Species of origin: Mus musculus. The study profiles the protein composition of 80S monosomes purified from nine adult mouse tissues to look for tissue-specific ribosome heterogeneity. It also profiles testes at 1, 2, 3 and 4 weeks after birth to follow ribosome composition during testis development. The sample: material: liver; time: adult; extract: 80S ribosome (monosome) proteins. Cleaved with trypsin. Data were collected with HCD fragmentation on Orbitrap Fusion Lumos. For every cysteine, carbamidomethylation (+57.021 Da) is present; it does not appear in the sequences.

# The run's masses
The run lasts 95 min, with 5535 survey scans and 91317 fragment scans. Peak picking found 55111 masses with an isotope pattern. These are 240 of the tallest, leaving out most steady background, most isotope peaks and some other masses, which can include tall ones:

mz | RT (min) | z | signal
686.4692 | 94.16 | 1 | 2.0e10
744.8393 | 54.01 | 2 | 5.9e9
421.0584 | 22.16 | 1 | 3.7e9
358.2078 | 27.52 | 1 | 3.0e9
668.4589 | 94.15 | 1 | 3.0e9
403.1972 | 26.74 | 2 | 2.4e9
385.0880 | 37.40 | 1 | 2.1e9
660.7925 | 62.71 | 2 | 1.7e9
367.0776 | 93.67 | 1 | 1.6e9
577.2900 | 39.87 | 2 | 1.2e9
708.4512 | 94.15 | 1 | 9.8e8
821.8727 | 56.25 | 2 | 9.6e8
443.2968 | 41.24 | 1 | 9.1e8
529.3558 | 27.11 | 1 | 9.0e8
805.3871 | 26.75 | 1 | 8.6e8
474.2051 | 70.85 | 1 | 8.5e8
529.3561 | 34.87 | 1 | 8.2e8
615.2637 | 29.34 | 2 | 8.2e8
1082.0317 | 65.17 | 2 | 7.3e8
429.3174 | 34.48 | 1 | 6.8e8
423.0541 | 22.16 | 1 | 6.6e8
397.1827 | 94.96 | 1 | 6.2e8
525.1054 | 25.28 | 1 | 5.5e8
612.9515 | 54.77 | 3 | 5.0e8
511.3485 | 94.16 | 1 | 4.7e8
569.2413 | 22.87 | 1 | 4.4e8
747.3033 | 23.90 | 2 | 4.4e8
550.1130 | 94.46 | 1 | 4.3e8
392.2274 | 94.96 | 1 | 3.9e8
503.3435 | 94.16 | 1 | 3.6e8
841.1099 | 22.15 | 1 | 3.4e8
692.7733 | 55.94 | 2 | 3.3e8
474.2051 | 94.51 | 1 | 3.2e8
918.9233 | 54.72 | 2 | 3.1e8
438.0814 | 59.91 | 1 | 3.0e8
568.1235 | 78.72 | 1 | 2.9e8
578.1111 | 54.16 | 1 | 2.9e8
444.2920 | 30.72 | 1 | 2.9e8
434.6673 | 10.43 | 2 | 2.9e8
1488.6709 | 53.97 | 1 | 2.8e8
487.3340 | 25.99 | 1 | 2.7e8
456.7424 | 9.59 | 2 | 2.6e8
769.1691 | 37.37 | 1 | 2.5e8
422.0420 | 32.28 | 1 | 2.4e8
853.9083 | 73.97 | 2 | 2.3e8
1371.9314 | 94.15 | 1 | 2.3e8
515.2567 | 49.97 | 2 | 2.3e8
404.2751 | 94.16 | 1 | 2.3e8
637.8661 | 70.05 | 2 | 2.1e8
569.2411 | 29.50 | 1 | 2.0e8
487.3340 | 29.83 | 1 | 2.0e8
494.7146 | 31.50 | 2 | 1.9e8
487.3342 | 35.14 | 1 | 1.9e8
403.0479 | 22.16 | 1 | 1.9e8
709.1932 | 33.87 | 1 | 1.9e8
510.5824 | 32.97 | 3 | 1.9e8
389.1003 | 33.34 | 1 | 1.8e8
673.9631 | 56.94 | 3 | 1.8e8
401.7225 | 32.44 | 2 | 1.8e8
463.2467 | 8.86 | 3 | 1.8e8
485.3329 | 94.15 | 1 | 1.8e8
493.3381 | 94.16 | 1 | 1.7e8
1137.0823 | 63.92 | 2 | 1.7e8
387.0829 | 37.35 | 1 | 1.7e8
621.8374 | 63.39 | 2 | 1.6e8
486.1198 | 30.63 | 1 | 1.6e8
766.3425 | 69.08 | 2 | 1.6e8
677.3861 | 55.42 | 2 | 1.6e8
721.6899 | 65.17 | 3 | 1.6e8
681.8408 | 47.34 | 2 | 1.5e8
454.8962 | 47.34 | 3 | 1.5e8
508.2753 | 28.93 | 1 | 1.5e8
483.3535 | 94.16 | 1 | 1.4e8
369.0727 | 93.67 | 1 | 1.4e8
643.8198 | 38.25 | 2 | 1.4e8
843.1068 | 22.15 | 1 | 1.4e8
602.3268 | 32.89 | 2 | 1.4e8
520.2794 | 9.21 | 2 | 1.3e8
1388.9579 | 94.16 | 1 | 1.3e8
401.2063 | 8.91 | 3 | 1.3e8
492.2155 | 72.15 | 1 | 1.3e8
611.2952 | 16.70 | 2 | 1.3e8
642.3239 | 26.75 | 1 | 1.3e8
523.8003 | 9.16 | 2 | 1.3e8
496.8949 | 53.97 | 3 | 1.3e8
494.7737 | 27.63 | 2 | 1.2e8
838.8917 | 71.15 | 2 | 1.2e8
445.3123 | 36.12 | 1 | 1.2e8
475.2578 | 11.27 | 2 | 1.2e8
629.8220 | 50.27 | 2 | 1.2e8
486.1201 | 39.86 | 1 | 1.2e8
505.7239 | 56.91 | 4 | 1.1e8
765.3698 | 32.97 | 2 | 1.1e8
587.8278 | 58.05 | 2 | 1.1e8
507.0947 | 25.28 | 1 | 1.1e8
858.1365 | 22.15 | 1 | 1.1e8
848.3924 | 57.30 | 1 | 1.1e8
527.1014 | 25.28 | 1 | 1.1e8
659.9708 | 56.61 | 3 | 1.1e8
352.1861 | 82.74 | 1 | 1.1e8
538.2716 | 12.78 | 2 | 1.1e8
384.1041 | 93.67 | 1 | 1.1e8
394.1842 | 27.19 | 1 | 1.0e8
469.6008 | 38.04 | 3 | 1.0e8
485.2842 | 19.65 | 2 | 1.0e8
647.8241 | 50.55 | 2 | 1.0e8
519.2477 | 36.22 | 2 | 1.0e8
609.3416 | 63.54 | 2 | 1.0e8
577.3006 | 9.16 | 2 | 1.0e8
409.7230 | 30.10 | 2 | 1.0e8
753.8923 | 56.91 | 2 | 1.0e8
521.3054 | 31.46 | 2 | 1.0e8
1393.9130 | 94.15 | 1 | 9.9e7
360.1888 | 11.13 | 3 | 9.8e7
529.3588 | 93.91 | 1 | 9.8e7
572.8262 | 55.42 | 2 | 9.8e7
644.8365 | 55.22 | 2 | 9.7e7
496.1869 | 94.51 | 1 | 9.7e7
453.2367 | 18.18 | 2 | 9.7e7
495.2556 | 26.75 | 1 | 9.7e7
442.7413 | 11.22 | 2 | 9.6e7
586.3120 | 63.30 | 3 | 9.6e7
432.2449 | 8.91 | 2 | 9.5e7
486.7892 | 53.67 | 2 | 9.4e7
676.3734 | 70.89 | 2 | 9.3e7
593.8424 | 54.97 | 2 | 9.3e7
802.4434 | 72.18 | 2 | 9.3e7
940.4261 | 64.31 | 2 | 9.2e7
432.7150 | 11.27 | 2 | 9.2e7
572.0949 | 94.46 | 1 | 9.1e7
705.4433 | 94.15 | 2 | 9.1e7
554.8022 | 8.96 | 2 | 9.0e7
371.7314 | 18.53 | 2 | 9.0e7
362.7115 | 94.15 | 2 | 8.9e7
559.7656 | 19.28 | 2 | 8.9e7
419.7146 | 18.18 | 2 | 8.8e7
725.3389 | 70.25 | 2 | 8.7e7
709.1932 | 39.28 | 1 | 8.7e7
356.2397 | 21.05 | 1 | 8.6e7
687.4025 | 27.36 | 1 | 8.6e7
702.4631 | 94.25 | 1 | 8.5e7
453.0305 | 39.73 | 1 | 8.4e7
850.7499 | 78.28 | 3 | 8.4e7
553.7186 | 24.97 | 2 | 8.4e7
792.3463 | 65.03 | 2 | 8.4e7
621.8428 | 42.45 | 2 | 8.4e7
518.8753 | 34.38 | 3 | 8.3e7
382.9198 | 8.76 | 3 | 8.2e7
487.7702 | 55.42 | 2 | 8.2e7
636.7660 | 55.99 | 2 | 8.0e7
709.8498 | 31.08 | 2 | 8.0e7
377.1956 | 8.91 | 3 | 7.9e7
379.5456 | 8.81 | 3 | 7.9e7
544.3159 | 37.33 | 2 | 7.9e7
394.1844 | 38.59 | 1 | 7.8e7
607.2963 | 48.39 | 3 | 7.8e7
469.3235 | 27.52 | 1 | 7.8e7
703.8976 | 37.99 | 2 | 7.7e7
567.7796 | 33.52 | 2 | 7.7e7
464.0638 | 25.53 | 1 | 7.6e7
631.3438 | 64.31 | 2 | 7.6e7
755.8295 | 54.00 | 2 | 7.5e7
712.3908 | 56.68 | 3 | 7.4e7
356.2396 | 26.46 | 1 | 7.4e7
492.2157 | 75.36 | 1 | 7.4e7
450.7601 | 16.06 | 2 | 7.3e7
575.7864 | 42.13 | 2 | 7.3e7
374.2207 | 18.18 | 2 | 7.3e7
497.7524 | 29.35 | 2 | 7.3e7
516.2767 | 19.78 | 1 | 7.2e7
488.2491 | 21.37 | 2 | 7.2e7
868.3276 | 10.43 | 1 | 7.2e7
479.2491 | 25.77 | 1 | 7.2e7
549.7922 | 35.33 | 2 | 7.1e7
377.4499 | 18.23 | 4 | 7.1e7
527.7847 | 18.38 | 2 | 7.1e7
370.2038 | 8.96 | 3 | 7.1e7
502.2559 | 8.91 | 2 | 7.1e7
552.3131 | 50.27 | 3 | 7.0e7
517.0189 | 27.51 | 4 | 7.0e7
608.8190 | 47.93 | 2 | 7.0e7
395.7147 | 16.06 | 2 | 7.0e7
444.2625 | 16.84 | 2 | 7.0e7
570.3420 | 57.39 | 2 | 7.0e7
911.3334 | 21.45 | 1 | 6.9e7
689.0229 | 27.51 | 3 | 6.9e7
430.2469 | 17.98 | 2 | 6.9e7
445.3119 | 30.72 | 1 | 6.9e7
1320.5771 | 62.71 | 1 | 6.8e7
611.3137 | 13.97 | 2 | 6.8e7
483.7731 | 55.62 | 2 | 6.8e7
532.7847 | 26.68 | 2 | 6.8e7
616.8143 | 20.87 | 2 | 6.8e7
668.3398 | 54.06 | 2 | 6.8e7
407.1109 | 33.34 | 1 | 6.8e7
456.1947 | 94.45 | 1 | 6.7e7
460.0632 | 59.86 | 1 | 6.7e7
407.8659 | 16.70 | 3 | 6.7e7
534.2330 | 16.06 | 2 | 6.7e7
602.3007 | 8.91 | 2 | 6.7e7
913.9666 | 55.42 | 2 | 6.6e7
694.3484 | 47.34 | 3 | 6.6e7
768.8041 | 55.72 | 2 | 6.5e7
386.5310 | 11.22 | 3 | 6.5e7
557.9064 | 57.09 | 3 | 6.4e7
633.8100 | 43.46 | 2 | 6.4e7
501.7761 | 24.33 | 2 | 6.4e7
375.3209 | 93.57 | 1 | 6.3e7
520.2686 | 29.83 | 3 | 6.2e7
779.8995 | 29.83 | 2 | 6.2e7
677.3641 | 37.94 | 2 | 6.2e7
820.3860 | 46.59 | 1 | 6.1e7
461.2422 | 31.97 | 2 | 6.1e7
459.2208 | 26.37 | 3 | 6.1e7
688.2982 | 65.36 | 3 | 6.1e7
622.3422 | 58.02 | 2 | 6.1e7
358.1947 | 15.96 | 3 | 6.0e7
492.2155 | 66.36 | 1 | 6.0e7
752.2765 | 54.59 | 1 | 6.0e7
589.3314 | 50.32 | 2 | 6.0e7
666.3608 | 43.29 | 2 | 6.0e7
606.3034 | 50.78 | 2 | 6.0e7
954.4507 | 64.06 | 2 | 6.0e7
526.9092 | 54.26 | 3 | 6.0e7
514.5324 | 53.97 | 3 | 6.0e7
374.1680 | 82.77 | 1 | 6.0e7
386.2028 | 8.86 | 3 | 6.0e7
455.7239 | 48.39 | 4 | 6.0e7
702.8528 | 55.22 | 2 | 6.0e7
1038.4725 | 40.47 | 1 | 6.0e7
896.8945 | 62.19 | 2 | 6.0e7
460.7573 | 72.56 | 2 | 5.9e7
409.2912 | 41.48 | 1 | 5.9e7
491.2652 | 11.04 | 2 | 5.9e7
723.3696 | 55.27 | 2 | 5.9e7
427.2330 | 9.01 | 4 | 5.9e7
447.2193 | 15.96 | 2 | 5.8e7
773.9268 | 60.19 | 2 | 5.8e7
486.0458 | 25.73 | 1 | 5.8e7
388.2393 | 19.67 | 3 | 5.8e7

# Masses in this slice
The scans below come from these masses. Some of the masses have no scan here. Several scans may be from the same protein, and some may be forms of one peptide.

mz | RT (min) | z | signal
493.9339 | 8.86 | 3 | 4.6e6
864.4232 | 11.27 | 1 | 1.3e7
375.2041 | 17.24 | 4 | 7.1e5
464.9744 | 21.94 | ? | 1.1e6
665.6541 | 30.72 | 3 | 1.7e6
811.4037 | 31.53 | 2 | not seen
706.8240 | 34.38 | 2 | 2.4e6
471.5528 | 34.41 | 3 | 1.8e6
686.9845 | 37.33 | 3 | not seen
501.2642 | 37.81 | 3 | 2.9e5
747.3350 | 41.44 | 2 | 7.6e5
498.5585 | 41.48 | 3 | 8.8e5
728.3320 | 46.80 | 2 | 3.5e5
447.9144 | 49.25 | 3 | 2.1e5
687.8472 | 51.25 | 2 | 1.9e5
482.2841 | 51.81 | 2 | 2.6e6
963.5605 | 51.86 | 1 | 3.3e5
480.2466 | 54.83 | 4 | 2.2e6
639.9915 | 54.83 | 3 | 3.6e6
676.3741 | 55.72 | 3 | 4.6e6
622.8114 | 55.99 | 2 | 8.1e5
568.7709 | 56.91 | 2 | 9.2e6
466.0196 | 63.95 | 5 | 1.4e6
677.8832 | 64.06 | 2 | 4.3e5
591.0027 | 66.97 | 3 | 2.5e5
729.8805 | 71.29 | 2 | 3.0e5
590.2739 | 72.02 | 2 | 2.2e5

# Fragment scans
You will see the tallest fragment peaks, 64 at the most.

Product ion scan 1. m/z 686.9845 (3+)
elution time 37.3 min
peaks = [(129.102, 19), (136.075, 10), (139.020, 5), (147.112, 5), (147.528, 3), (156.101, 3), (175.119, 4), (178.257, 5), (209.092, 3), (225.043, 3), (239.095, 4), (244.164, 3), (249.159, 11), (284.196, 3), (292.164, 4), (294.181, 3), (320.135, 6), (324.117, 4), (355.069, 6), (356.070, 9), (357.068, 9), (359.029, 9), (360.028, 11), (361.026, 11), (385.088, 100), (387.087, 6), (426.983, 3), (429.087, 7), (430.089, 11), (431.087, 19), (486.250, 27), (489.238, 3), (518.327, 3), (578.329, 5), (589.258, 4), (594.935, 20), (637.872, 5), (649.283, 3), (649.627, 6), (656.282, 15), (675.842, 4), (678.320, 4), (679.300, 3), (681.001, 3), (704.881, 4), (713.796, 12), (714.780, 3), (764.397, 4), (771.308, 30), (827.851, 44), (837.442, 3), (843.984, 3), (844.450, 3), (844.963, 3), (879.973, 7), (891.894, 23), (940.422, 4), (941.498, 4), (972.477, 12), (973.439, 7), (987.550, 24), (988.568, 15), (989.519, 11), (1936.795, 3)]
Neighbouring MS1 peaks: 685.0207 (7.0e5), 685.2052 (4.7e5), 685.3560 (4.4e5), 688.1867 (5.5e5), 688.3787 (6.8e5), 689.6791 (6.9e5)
Fragment annotation:
ion	m/z
y1	175.119
y7++	489.238
y10++	656.282
y11++	713.796
y12++	771.308
y13++	827.851
y14++	891.894
y14+++	594.935
y15++	973.439
a2	249.159
imm(Y)	136.075
Best candidate: IYKLDDSSCPRPECYR
Assignment confidence: 0.99
Protein: Eukaryotic translation initiation factor 2 subunit 3, Y-linked (Eif2s3y, Q9Z0N2)

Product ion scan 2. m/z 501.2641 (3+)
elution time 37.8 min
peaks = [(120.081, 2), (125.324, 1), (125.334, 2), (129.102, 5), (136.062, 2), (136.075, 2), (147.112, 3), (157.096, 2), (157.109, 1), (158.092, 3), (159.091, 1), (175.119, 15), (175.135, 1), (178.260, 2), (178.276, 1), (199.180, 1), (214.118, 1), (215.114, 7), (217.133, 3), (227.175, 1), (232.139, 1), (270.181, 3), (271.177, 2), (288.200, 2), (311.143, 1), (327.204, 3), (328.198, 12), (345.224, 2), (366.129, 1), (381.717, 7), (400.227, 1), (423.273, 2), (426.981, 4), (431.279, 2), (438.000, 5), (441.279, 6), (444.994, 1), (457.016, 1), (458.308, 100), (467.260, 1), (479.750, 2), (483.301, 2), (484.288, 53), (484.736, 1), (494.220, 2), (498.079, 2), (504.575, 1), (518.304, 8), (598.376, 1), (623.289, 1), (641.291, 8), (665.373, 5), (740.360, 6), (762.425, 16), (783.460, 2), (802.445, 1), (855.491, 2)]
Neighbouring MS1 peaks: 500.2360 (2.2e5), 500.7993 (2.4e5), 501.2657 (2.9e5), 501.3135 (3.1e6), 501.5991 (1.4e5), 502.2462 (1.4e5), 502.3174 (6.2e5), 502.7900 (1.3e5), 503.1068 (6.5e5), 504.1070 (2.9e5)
Fragment annotation:
ion	m/z
y1	175.119
y5	518.304
y6	665.373
y7	762.425
y7++	381.717
b4	494.220
b5	641.291
b6	740.360
y1-H2O	157.109
y1-NH3	158.092
SDY internal	366.129
imm(F)	120.081
imm(Y)	136.075
Best candidate: KSDYFVPFSAGKR
Assignment confidence: 0.99
Protein: Cytochrome P450 2C40 (Cyp2c40, P56657)

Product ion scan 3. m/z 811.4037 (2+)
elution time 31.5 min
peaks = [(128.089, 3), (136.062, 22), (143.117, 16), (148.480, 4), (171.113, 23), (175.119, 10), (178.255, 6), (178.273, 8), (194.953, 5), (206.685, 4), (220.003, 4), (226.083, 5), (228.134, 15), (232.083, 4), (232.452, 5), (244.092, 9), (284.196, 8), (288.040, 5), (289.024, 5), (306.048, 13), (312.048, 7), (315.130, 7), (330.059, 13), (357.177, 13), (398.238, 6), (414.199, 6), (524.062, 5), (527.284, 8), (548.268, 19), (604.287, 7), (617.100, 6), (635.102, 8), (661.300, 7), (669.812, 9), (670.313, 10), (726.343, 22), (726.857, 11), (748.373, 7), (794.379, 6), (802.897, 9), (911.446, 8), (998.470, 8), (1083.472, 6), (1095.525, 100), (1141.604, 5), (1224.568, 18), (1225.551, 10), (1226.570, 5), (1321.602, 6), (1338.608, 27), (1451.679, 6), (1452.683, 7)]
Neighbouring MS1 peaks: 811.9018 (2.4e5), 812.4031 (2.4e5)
Fragment annotation:
ion	m/z
y1	175.119
y6	748.373
y7	911.446
y8	998.470
y9	1095.525
y9++	548.268
y10	1224.568
y11	1338.608
y11++	669.812
y12	1451.679
y12++	726.343
b2	171.113
b3	284.196
b4	398.238
b5	527.284
y11-NH3	1321.602
y11-NH3++	661.300
a2	143.117
parent-NH3++	802.897
NE-H2O internal	226.083
IN internal	228.134
NE internal	244.092
ENA internal	315.130
INE internal	357.177
y11++ isotope	670.313
y12 isotope	1452.683
Best candidate: AVINEPSYKENAMR
Assignment confidence: 0.99
Protein: UDP-glucuronosyltransferase 2A3 (Ugt2a3, Q8BWQ1)

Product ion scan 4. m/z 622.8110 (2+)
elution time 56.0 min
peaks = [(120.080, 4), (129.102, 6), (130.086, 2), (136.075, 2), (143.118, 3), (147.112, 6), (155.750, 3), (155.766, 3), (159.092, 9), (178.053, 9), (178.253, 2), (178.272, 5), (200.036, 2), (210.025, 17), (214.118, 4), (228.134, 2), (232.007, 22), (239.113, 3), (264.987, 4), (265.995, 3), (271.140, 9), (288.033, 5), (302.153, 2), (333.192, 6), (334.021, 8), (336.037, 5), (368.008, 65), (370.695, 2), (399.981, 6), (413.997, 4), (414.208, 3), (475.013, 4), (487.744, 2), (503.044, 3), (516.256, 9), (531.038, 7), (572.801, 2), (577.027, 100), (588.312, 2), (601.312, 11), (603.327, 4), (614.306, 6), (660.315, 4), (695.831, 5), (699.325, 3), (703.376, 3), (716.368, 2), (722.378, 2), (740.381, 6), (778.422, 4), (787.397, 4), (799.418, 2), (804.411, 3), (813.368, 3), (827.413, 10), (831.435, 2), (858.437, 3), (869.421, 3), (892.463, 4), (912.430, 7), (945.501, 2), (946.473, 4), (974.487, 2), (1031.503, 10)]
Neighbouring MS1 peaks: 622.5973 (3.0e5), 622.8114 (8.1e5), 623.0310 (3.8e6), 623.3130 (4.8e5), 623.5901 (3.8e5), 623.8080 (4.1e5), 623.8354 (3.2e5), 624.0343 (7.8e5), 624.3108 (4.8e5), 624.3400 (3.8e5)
Fragment annotation:
ion	m/z
y1	147.112
y2	333.192
y5	603.327
y6	740.381
y6++	370.695
y7	827.413
y7++	414.208
y8	974.487
y8++	487.744
y9	1031.503
y9++	516.256
y10++	572.801
b2	214.118
b3	271.140
b7	699.325
b8	813.368
b9	912.430
y1-H2O	129.102
y1-NH3	130.086
imm(F)	120.080
imm(W)	159.092
Best candidate: [Carbamyl]-GIGFSHGNVWK
Assignment confidence: 0.85
Protein: Cytochrome P450 2C40 (Cyp2c40, P56657)

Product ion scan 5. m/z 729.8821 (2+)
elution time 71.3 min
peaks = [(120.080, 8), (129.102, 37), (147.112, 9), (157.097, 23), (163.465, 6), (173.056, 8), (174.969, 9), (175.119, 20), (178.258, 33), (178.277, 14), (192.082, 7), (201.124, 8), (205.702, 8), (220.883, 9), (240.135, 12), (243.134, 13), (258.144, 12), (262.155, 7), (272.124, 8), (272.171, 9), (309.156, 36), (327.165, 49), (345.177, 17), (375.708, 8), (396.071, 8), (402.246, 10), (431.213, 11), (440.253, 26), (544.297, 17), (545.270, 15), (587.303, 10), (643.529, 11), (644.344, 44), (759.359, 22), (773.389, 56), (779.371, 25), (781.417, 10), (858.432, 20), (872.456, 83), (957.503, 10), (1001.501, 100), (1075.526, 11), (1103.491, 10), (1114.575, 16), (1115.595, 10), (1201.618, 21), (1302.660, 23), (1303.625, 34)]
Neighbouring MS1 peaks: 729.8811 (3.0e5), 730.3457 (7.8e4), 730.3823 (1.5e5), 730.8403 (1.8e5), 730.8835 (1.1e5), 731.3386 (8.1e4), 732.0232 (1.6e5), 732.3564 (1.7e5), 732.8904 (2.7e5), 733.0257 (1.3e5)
Fragment annotation:
ion	m/z
y1	175.119
y3	402.246
y5	644.344
y6	773.389
y7	872.456
y8	1001.501
y9	1114.575
y10	1201.618
y11	1302.660
b1	157.097
b2	258.144
b3	345.177
b5	587.303
b2-H2O	240.135
b3-H2O	327.165
b4-H2O	440.253
a1	129.102
SL internal	201.124
LE internal	243.134
TSLE internal	431.213
Best candidate: [Carbamyl]-ITSLEVENQNLR
Assignment confidence: 0.90
Protein: Elongation factor 1-delta (Eef1d, P57776)

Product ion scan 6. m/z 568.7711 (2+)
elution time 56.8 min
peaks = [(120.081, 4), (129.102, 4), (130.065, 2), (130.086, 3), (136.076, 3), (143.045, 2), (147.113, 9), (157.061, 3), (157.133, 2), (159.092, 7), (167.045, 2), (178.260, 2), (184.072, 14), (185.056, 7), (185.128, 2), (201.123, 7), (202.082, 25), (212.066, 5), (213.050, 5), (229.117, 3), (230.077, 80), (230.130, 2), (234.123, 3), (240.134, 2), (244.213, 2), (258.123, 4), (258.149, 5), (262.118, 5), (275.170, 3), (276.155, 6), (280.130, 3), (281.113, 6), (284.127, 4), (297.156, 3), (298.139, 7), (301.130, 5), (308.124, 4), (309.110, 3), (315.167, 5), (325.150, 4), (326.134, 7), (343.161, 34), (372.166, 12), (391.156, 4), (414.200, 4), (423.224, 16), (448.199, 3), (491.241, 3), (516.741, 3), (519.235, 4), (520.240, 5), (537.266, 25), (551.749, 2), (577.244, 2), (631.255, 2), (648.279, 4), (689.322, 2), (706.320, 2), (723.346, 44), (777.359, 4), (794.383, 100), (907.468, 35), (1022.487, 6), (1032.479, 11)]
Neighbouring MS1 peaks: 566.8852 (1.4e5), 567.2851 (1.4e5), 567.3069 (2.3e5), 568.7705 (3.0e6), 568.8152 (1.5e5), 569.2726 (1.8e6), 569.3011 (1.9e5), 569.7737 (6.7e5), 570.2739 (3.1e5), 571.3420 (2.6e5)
Fragment annotation:
ion	m/z
y1	147.113
y2	276.155
y3	423.224
y4	537.266
y5	723.346
y6	794.383
y7	907.468
y8	1022.487
b2	230.077
b3	343.161
b4	414.200
y1-H2O	129.102
y1-NH3	130.086
y4-NH3	520.240
y5-NH3	706.320
y6-NH3	777.359
b2-H2O	212.066
b2-NH3	213.050
b3-H2O	325.150
b3-NH3	326.134
a2	202.082
a3	315.167
IA-CO internal	157.133
IA internal	185.128
DI-CO internal	201.123
DI internal	229.117
AW-CO internal	230.130
NF-CO internal	234.123
AW internal	258.123
NF internal	262.118
WN internal	301.130
AWN internal	372.166
WNF internal	448.199
AWNF internal	519.235
WNFE internal	577.244
imm(F)	120.081
imm(W)	159.092
Best candidate: NDIAWNFEK
Assignment confidence: 0.99
Protein: Glutathione peroxidase 1 (Gpx1, P11352)

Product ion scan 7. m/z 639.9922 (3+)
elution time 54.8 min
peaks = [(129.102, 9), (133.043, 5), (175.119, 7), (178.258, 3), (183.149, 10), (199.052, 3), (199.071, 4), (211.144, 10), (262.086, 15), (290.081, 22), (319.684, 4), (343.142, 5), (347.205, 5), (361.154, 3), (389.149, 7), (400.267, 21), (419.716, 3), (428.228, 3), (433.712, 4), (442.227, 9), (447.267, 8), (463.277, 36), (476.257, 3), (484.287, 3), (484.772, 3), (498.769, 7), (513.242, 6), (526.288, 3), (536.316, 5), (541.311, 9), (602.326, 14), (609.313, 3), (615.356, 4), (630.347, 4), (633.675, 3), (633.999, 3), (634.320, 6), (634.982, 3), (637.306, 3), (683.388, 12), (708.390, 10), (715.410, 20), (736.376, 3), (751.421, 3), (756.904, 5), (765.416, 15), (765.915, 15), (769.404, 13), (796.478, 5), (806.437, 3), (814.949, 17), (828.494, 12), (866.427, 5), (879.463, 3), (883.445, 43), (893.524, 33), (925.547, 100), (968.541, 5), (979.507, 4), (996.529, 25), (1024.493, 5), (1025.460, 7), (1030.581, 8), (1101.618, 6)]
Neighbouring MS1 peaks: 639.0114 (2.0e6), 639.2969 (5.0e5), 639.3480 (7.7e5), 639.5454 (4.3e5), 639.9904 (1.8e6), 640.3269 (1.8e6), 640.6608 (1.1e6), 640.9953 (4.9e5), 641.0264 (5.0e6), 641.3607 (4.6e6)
Fragment annotation:
ion	m/z
y1	175.119
y4	536.316
y5	683.388
y6	796.478
y7	893.524
y7++	447.267
y8	1030.581
y9	1101.618
y10++	615.356
y12++	708.390
y13++	765.416
y14++	814.949
y15++	879.463
b2	290.081
b3	389.149
b9	1025.460
y13-NH3++	756.904
y14-NH3++	806.437
a1	133.043
a2	262.086
a3	361.154
parent-H2O+++	633.999
parent-NH3+++	634.320
y13++ isotope	765.915
Best candidate: CEVNGEKAHPLFTFLR
Assignment confidence: 0.99
Protein: Glutathione peroxidase 1 (Gpx1, P11352)

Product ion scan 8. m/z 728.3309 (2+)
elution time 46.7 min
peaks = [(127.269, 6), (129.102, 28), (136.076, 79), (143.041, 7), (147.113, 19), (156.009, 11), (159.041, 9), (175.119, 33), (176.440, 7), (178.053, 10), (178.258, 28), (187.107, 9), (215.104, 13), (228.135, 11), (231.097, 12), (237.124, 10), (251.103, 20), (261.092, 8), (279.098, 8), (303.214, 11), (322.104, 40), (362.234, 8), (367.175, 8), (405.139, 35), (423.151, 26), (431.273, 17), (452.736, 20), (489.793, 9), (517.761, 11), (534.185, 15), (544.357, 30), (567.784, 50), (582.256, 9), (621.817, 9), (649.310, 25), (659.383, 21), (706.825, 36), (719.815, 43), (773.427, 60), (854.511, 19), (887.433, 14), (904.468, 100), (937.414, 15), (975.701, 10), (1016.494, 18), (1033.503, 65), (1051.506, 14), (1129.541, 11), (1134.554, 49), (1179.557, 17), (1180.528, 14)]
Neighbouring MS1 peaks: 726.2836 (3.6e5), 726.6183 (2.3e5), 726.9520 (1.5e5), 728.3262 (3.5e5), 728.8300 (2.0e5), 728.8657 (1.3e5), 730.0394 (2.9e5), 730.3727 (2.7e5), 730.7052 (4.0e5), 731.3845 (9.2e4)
Fragment annotation:
ion	m/z
y1	175.119
y2	303.214
y3	431.273
y4	544.357
y5	659.383
y6	773.427
y7	904.468
y7++	452.736
y8	1033.503
y9	1134.554
y9++	567.784
y10++	649.310
b1	159.041
b2	322.104
b3	423.151
y7-NH3	887.433
y8-NH3	1016.494
b3-H2O	405.139
b4-H2O	534.185
parent-NH3++	719.815
TE internal	231.097
EM internal	261.092
imm(Y)	136.076
Best candidate: [Carbamyl]-DYTEMNDLQKR
Assignment confidence: 0.85
Protein: Glutathione peroxidase 1 (Gpx1, P11352)

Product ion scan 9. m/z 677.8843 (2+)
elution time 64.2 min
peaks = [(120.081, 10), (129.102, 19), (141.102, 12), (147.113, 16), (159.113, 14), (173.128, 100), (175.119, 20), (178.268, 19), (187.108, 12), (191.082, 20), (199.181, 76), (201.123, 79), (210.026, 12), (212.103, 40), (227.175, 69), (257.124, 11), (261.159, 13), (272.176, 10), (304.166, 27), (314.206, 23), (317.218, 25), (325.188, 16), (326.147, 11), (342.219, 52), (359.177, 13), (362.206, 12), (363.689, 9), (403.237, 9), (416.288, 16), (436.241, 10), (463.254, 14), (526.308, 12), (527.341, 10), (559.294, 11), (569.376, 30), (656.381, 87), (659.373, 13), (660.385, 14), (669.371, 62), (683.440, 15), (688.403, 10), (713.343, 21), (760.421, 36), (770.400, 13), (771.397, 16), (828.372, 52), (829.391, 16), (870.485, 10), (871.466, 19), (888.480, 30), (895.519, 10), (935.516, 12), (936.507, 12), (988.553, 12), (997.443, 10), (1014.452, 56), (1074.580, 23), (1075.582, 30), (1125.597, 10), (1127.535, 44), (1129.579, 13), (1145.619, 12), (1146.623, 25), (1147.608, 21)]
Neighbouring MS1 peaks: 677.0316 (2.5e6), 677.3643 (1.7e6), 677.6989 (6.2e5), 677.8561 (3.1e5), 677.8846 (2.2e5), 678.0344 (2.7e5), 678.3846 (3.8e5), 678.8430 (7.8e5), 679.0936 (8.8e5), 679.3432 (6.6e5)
Fragment annotation:
ion	m/z
y1	175.119
y4	527.341
y6	683.440
y6++	342.219
y8	895.519
y10++	526.308
b1	191.082
b2	304.166
b3	403.237
y9-NH3	935.516
parent-NH3++	669.371
imm(F)	120.081
Best candidate: [Carbamyl]-FLVGPDGVPVRR
Assignment confidence: 0.60
Protein: Glutathione peroxidase 1 (Gpx1, P11352), if the peptide is right

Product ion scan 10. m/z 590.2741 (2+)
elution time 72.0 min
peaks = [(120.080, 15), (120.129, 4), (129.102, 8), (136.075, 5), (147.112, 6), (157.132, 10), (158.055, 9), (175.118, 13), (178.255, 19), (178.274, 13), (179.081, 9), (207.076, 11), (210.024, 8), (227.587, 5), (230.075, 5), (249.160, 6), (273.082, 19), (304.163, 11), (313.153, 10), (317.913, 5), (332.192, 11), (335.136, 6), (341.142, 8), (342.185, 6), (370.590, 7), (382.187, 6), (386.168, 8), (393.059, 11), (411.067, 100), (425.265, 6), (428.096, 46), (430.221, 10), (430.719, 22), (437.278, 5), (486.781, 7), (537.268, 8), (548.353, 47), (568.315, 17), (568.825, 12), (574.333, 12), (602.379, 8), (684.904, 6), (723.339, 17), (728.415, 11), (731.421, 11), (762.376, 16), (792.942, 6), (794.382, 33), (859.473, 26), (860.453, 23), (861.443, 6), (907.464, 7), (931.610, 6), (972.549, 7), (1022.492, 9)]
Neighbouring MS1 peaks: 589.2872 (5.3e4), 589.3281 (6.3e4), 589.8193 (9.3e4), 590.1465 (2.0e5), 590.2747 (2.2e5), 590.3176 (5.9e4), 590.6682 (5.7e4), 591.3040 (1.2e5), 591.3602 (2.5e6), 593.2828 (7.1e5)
Against scan 6, the neutral mass is about 43.01 Da heavier. The peaks in common include that scan's y1, y4, y5, y6, y7 and y8. Shifted by that mass: scan 6's b2 to 273.082, b3 to 386.168.
Fragment annotation:
ion	m/z
y1	147.112
y4	537.268
y5	723.339
y6	794.382
y7	907.464
y8	1022.492
b1	158.055
b2	273.082
b3	386.168
y1-H2O	129.102
imm(F)	120.080
Best candidate: [Carbamyl]-NDIAWNFEK
Assignment confidence: 0.85
Protein: Glutathione peroxidase 1 (Gpx1, P11352)

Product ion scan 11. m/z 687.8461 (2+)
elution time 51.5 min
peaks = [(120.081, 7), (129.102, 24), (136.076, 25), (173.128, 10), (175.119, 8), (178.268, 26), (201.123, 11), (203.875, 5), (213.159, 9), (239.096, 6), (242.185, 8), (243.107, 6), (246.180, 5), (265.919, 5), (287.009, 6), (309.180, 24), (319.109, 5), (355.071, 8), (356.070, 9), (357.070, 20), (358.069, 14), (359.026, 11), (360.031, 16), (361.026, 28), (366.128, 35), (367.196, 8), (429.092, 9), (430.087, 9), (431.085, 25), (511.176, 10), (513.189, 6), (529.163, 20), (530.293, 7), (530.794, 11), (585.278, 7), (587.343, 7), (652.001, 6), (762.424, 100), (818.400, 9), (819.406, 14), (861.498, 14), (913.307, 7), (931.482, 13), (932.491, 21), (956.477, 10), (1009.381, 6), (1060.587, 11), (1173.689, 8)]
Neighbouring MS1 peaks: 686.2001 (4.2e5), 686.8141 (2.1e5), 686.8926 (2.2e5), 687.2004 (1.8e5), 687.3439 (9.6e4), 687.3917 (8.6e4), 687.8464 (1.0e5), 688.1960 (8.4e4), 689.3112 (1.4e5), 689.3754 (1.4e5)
Fragment annotation:
ion	m/z
y1	175.119
y7	762.424
y8	861.498
b3	366.128
b4	513.189
imm(F)	120.081
imm(Y)	136.076
Best candidate: SDYFVPFSAGKR selected as M+1
Assignment confidence: 0.70
Protein: Cytochrome P450 2C40 (Cyp2c40, P56657), if the peptide is right

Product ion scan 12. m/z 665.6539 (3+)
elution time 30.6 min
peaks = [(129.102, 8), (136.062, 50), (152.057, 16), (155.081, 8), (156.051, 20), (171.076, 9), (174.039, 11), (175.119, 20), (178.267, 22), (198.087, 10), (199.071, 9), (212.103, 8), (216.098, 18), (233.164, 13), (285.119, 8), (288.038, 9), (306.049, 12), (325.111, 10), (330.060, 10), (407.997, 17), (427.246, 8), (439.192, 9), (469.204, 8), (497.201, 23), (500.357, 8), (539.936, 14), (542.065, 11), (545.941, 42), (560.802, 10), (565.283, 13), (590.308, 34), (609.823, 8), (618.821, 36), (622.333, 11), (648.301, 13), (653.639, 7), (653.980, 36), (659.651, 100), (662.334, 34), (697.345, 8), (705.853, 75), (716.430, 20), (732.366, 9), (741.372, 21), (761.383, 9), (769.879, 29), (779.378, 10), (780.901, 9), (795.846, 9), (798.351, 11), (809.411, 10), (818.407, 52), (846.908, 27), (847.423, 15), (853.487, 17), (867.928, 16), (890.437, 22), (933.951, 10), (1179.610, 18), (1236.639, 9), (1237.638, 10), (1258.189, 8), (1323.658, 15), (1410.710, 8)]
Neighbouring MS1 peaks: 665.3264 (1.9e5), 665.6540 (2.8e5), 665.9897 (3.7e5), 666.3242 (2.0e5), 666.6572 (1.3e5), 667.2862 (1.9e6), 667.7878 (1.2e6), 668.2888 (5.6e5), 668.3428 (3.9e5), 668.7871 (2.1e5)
Fragment annotation:
ion	m/z
y1	175.119
y4	500.357
y6	716.430
y7	853.487
y7++	427.246
y11	1179.610
y11++	590.308
y12	1236.639
y12++	618.821
y13	1323.658
y13++	662.334
y14	1410.710
y14++	705.853
y15++	741.372
y16++	769.879
y17++	818.407
y18++	846.908
y19++	890.437
y20++	933.951
b2	216.098
y12-H2O++	609.823
y14-NH3++	697.345
y15-H2O++	732.366
y17-H2O++	809.411
b2-H2O	198.087
b2-NH3	199.071
b3-H2O	285.119
b5-H2O	439.192
b6-NH3	497.201
b18-H2O++	795.846
parent-H2O+++	659.651
GP internal	155.081
GPG internal	212.103
y12 isotope	1237.638
Best candidate: QSSGPGASSGPGGDHSELIVR
Assignment confidence: 0.99
Protein: a variant or close relative of Elongation factor 1-delta (Eef1d, P57776)

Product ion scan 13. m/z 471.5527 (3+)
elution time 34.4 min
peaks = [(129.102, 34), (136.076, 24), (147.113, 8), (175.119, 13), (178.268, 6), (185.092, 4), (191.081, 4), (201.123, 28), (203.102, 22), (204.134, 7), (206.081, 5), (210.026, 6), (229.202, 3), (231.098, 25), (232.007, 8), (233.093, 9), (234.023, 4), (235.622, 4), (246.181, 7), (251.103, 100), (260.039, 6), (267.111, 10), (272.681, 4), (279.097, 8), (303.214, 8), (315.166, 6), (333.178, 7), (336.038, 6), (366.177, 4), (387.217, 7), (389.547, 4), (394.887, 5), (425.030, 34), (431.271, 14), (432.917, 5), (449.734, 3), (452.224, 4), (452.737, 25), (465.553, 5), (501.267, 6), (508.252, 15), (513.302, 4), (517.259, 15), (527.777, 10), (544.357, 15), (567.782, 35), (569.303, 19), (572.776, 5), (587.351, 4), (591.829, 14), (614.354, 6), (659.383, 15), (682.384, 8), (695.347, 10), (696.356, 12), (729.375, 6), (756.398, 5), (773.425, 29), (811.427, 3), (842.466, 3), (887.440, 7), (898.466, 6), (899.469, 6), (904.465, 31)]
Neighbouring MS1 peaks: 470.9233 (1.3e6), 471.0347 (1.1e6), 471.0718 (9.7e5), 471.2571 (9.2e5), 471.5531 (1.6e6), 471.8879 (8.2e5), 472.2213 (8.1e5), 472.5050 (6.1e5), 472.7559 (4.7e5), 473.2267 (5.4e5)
Compared with scan 8, this peptide measures about 43.01 Da lighter. Recurring here: scan 8's y2, y3, y4, y5, y6, y7, y7++ and y9++. Shifted by that mass: scan 8's b2 to 279.097.
Fragment annotation:
ion	m/z
y1	175.119
y2	303.214
y3	431.271
y4	544.357
y4++	272.681
y5	659.383
y6	773.425
y6++	387.217
y7	904.465
y7++	452.737
y8++	517.259
y9++	567.782
b2	279.097
y6-NH3	756.398
y7-NH3	887.440
y8-H2O++	508.252
a2	251.103
parent-H2O+++	465.553
TE-CO internal	203.102
TE internal	231.098
imm(Y)	136.076
Best candidate: DYTEMNDLQKR
Assignment confidence: 0.99
Protein: Glutathione peroxidase 1 (Gpx1, P11352)
Likely also present: DIKGVSEIVHEGK [z=3] - y1 147.113, y2 204.134, y3 333.178, b5 513.302, y5 569.303, y6 682.384, b7 729.375, y7 811.427, b8 842.466, y8 898.466

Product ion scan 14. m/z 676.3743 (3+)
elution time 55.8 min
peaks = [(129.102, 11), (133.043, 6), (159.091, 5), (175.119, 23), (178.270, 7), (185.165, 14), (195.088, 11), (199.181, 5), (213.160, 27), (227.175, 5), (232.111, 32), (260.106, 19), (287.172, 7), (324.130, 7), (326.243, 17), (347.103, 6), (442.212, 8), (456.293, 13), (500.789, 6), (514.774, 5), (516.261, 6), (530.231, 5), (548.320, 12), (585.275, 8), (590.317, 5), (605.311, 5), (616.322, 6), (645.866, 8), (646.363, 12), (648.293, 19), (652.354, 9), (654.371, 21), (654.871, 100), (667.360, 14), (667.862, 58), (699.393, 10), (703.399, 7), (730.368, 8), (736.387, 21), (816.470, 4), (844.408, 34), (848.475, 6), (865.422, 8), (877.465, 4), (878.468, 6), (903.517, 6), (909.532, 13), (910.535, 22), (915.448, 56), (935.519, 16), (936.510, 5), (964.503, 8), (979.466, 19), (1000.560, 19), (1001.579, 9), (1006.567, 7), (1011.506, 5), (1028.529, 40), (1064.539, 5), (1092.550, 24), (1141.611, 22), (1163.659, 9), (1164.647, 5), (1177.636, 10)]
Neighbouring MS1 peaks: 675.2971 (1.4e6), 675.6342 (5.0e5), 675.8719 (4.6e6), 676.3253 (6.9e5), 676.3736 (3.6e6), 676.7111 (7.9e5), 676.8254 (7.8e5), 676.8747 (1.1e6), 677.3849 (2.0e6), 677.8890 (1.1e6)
Fragment annotation:
ion	m/z
y5	590.317
y6	703.399
y7	816.470
y8	903.517
y9	1000.560
y9++	500.789
y11++	646.363
b2	195.088
b3	324.130
b7	736.387
y1-H2O	129.102
b6-H2O	605.311
Best candidate: GHEVTVLKYPSIIIDQSK
Assignment confidence: 0.90
Protein: UDP-glucuronosyltransferase 2A3 (Ugt2a3, Q8BWQ1)
Likely also present: CVLNEGMPIYR [z=2] - y1 175.119, b2 260.106, y4 548.320, y7 865.422, y8 979.466, y9 1092.550

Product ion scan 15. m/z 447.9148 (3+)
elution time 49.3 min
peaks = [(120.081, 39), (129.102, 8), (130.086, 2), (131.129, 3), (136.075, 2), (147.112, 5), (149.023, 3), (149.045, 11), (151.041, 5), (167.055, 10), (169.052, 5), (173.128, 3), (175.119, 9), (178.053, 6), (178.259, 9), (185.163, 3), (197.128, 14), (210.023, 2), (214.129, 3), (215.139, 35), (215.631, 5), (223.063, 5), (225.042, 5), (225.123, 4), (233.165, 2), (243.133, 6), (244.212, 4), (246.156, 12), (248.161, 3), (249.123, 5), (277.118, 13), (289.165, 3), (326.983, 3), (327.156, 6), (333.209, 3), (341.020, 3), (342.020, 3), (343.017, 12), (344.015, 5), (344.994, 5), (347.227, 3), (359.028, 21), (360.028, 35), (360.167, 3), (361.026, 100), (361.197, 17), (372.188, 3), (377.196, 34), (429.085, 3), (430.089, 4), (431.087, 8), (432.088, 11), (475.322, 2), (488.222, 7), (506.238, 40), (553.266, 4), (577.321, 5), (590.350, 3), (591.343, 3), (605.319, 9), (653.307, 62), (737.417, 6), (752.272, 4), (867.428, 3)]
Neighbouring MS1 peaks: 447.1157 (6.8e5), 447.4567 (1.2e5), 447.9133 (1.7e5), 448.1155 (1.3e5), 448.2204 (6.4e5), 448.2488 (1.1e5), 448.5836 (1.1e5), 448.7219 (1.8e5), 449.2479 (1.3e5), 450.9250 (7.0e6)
Fragment annotation:
ion	m/z
y1	147.112
y2	248.161
y3	347.227
y4	475.322
y5	590.350
y6	737.417
b2	214.129
b3	361.197
b5	605.319
y1-H2O	129.102
y1-NH3	130.086
a5	577.321
imm(F)	120.081
Best candidate: GRFPFFDKVTK
Assignment confidence: 0.90
Protein: a variant or close relative of Cytochrome P450 2C40 (Cyp2c40, P56657)

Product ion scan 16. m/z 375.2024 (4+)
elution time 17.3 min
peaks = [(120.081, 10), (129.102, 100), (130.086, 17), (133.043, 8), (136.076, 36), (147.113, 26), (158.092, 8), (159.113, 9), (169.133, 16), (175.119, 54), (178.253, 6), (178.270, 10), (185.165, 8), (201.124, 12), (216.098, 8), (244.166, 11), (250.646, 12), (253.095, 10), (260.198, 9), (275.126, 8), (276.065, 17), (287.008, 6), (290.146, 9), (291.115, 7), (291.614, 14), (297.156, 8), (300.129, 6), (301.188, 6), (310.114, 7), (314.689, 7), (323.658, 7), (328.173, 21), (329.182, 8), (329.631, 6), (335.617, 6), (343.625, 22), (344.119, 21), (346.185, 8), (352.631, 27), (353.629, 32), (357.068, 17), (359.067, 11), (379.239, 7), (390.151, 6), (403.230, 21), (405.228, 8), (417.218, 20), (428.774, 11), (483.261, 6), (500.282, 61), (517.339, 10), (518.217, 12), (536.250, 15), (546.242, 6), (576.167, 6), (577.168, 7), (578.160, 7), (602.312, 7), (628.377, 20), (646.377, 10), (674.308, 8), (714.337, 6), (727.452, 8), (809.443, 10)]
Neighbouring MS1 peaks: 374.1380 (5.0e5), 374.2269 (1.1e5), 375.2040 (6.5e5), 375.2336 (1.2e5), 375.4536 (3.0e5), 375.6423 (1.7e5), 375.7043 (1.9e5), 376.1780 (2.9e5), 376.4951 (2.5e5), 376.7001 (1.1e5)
Fragment annotation:
ion	m/z
y1	175.119
y2	290.146
y3	403.230
y4	500.282
y4++	250.646
y5	628.377
y5++	314.689
y6	727.452
b4	546.242
b5	674.308
y1-NH3	158.092
y4-NH3	483.261
a1	129.102
HHD internal	390.151
Best candidate: [Carbamyl]-IHHDQPVKPLDR
Assignment confidence: 0.85
Protein: UDP-glucuronosyltransferase 2A3 (Ugt2a3, Q8BWQ1) (or a close relative)

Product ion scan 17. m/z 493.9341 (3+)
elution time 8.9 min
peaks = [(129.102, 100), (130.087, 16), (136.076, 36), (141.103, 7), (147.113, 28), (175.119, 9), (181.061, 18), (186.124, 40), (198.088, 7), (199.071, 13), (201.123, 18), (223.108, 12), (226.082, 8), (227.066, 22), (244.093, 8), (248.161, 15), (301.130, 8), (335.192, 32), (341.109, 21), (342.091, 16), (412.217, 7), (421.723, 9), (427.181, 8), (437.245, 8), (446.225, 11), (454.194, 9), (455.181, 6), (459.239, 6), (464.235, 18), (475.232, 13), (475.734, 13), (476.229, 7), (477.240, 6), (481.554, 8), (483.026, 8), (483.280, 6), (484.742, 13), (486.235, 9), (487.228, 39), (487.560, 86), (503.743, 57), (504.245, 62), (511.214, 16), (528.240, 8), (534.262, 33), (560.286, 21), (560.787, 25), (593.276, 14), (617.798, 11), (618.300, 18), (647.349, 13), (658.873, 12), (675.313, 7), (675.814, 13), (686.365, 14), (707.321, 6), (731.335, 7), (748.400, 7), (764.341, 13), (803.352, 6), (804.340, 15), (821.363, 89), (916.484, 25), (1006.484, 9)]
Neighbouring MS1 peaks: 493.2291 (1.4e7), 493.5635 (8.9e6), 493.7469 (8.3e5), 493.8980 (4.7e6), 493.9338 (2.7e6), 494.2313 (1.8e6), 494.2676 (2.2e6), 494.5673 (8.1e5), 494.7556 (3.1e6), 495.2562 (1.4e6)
Fragment annotation:
ion	m/z
y1	175.119
y4	477.240
y5	534.262
y6	647.349
y7	748.400
y9	916.484
y13++	658.873
y4-H2O	459.239
a2	223.108
imm(Y)	136.076
Best candidate: YSGKKPATLGSNTR
Assignment confidence: 0.90
Protein: UDP-glucuronosyltransferase 2A3 (Ugt2a3, Q8BWQ1)
Likely also present: QDDLGKGGNEESTK [z=3] - y1 147.113, b2 244.093, y2 248.161, y3 335.192, y4 464.235, y5 593.276, y6 707.321, y7 764.341, y8 821.363, y10 1006.484

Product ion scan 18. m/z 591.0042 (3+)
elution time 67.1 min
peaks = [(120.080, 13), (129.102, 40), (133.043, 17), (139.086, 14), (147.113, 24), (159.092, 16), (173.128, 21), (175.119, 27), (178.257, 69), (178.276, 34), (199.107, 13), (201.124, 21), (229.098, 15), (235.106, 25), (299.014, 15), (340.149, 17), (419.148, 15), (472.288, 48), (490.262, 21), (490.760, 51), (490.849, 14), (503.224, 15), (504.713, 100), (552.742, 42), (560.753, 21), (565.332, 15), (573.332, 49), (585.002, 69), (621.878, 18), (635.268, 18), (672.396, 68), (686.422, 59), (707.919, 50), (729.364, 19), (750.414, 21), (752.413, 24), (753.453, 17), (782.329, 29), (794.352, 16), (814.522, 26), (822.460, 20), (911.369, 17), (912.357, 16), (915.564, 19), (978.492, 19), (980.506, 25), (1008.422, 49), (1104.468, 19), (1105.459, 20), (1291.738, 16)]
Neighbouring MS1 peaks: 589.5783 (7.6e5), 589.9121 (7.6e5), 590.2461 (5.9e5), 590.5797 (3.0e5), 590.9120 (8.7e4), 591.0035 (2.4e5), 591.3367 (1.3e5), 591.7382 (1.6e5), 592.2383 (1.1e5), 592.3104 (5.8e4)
Fragment annotation:
ion	m/z
y1	175.119
y4	472.288
y5	573.332
y6	686.422
y7	814.522
y8	915.564
y10++	565.332
y11++	621.878
y12++	672.396
y13++	707.919
b3-NH3	340.149
parent-H2O+++	585.002
Best candidate: QDLATLDVTKLTPLSR
Assignment confidence: 0.99
Protein: Eukaryotic translation initiation factor 2 subunit 3, Y-linked (Eif2s3y, Q9Z0N2)

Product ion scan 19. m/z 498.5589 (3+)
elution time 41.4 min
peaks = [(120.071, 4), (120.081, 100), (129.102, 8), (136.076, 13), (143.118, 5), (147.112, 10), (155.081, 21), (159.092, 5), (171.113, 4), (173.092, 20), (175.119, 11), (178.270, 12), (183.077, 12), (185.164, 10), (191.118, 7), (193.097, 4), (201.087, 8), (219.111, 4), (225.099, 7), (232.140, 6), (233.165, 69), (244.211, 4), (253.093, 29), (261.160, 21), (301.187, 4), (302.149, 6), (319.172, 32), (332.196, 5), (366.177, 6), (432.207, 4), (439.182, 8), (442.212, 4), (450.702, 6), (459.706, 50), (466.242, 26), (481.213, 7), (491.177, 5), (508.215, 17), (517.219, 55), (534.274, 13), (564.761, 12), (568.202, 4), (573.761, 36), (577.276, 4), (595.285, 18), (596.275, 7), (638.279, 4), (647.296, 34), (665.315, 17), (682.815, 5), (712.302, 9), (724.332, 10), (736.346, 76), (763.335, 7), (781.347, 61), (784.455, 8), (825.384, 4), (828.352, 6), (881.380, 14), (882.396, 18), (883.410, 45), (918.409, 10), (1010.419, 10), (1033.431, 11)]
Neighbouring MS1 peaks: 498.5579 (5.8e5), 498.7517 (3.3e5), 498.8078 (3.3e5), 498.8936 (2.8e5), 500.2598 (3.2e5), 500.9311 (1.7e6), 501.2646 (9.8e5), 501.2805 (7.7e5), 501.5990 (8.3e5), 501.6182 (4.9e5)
Fragment annotation:
ion	m/z
y1	175.119
y2	232.140
y3	319.172
y4	466.242
y5	595.285
y6	724.332
y7	781.347
y8	918.409
y8++	459.706
y9	1033.431
y9++	517.219
y10++	573.761
y11++	647.296
y12++	682.815
b2	201.087
y3-NH3	302.149
y5-H2O	577.276
y7-H2O	763.335
y8-H2O++	450.702
y9-H2O++	508.215
y10-H2O++	564.761
b2-H2O	183.077
b8-H2O	881.380
b9-H2O	1010.419
a2	173.092
AF-CO internal	191.118
AF internal	219.111
DH-CO internal	225.099
FI-CO internal	233.165
DH internal	253.093
FI internal	261.160
AFI internal	332.196
IDH internal	366.177
imm(F)	120.081
Best candidate: EAFIDHGEEFSGR
Assignment confidence: 0.99
Protein: a variant or close relative of Cytochrome P450 2C40 (Cyp2c40, P56657)

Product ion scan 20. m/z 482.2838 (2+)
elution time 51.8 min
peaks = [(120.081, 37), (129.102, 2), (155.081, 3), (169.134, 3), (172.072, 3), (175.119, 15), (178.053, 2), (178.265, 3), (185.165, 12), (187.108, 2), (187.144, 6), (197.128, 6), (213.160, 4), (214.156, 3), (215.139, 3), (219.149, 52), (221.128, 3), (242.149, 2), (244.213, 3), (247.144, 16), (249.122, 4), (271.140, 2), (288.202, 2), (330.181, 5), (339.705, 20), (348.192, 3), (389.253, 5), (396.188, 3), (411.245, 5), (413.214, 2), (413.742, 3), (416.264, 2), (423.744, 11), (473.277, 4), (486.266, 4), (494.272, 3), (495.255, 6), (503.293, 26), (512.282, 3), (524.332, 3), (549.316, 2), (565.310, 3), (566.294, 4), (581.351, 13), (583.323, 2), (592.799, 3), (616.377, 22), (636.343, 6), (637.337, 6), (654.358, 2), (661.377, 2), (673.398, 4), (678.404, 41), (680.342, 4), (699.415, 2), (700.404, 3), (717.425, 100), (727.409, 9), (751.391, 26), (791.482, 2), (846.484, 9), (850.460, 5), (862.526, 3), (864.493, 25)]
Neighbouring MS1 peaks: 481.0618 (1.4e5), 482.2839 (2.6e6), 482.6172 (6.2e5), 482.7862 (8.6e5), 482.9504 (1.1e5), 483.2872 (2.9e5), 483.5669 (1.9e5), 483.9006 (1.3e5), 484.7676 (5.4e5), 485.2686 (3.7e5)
Fragment annotation:
ion	m/z
y1	175.119
y2	288.202
y3	389.253
y4	503.293
y5	616.377
y6	717.425
y7	864.493
b2	247.144
b3	348.192
y4-NH3	486.266
y6-H2O	699.415
y6-NH3	700.404
y7-H2O	846.484
y7-H2O++	423.744
b3-H2O	330.181
a2	219.149
parent-H2O++	473.277
TI-CO internal	187.144
TI-H2O internal	197.128
TI internal	215.139
FT-CO internal	221.128
FT internal	249.122
imm(F)	120.081
Best candidate: VFTINTLR
Assignment confidence: 0.99
Protein: a variant or close relative of Cytochrome P450 2C40 (Cyp2c40, P56657)

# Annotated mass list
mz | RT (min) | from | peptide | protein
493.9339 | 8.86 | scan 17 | YSGKKPATLGSNTR | Ugt2a3
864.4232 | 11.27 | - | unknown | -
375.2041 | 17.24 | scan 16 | [Carbamyl]-IHHDQPVKPLDR | Ugt2a3 (or a close relative)
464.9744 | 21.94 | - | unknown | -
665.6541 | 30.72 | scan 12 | QSSGPGASSGPGGDHSELIVR | a variant or close relative of Eef1d
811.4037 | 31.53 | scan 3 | AVINEPSYKENAMR | Ugt2a3
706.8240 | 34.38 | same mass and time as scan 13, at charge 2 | DYTEMNDLQKR | Gpx1
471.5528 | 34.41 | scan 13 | DYTEMNDLQKR | Gpx1
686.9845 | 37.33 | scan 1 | IYKLDDSSCPRPECYR | Eif2s3y
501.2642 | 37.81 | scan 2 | KSDYFVPFSAGKR | Cyp2c40
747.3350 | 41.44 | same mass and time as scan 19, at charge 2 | EAFIDHGEEFSGR | a variant or close relative of Cyp2c40
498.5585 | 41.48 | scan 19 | EAFIDHGEEFSGR | a variant or close relative of Cyp2c40
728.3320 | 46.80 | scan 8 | [Carbamyl]-DYTEMNDLQKR | Gpx1
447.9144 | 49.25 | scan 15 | GRFPFFDKVTK | a variant or close relative of Cyp2c40
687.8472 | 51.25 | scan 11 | SDYFVPFSAGKR selected as M+1 (uncertain) | Cyp2c40, if the peptide is right
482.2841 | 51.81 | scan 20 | VFTINTLR | a variant or close relative of Cyp2c40
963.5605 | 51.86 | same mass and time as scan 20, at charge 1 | VFTINTLR | a variant or close relative of Cyp2c40
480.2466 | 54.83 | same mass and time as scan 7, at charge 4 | CEVNGEKAHPLFTFLR | Gpx1
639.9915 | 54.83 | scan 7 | CEVNGEKAHPLFTFLR | Gpx1
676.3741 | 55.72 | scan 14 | GHEVTVLKYPSIIIDQSK | Ugt2a3
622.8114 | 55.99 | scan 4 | [Carbamyl]-GIGFSHGNVWK | Cyp2c40
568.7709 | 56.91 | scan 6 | NDIAWNFEK | Gpx1
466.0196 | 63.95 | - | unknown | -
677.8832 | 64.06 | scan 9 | [Carbamyl]-FLVGPDGVPVRR (uncertain) | Gpx1, if the peptide is right
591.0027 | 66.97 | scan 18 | QDLATLDVTKLTPLSR | Eif2s3y
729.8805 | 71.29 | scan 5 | [Carbamyl]-ITSLEVENQNLR | Eef1d
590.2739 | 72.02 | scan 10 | [Carbamyl]-NDIAWNFEK | Gpx1

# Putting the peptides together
- Scans 1 and 18: 2 peptides of Eukaryotic translation initiation factor 2 subunit 3, Y-linked (Eif2s3y, Q9Z0N2). These scans cover residues 18-33 and 88-103 of its 472 residues.
- Scans 2, 4, 15, 19 and 20: 5 peptides of Cytochrome P450 2C40 (Cyp2c40, P56657) or of its close relatives. Scan 11 may belong here too.
- Scans 3, 14, 16 and 17: 4 peptides of UDP-glucuronosyltransferase 2A3 (Ugt2a3, Q8BWQ1). These scans cover residues 50-67, 339-352, 431-444 and 448-459 of its 534 residues. 1 of the peptides could also come from a close relative.
- Scans 5 and 12: 2 peptides of Elongation factor 1-delta (Eef1d, P57776) or of its close relatives.
- Scans 6, 7, 8, 10 and 13: 3 peptides of Glutathione peroxidase 1 (Gpx1, P11352). These scans cover residues 53-63, 113-128 and 156-164 of its 201 residues. Scan 9 may belong here too.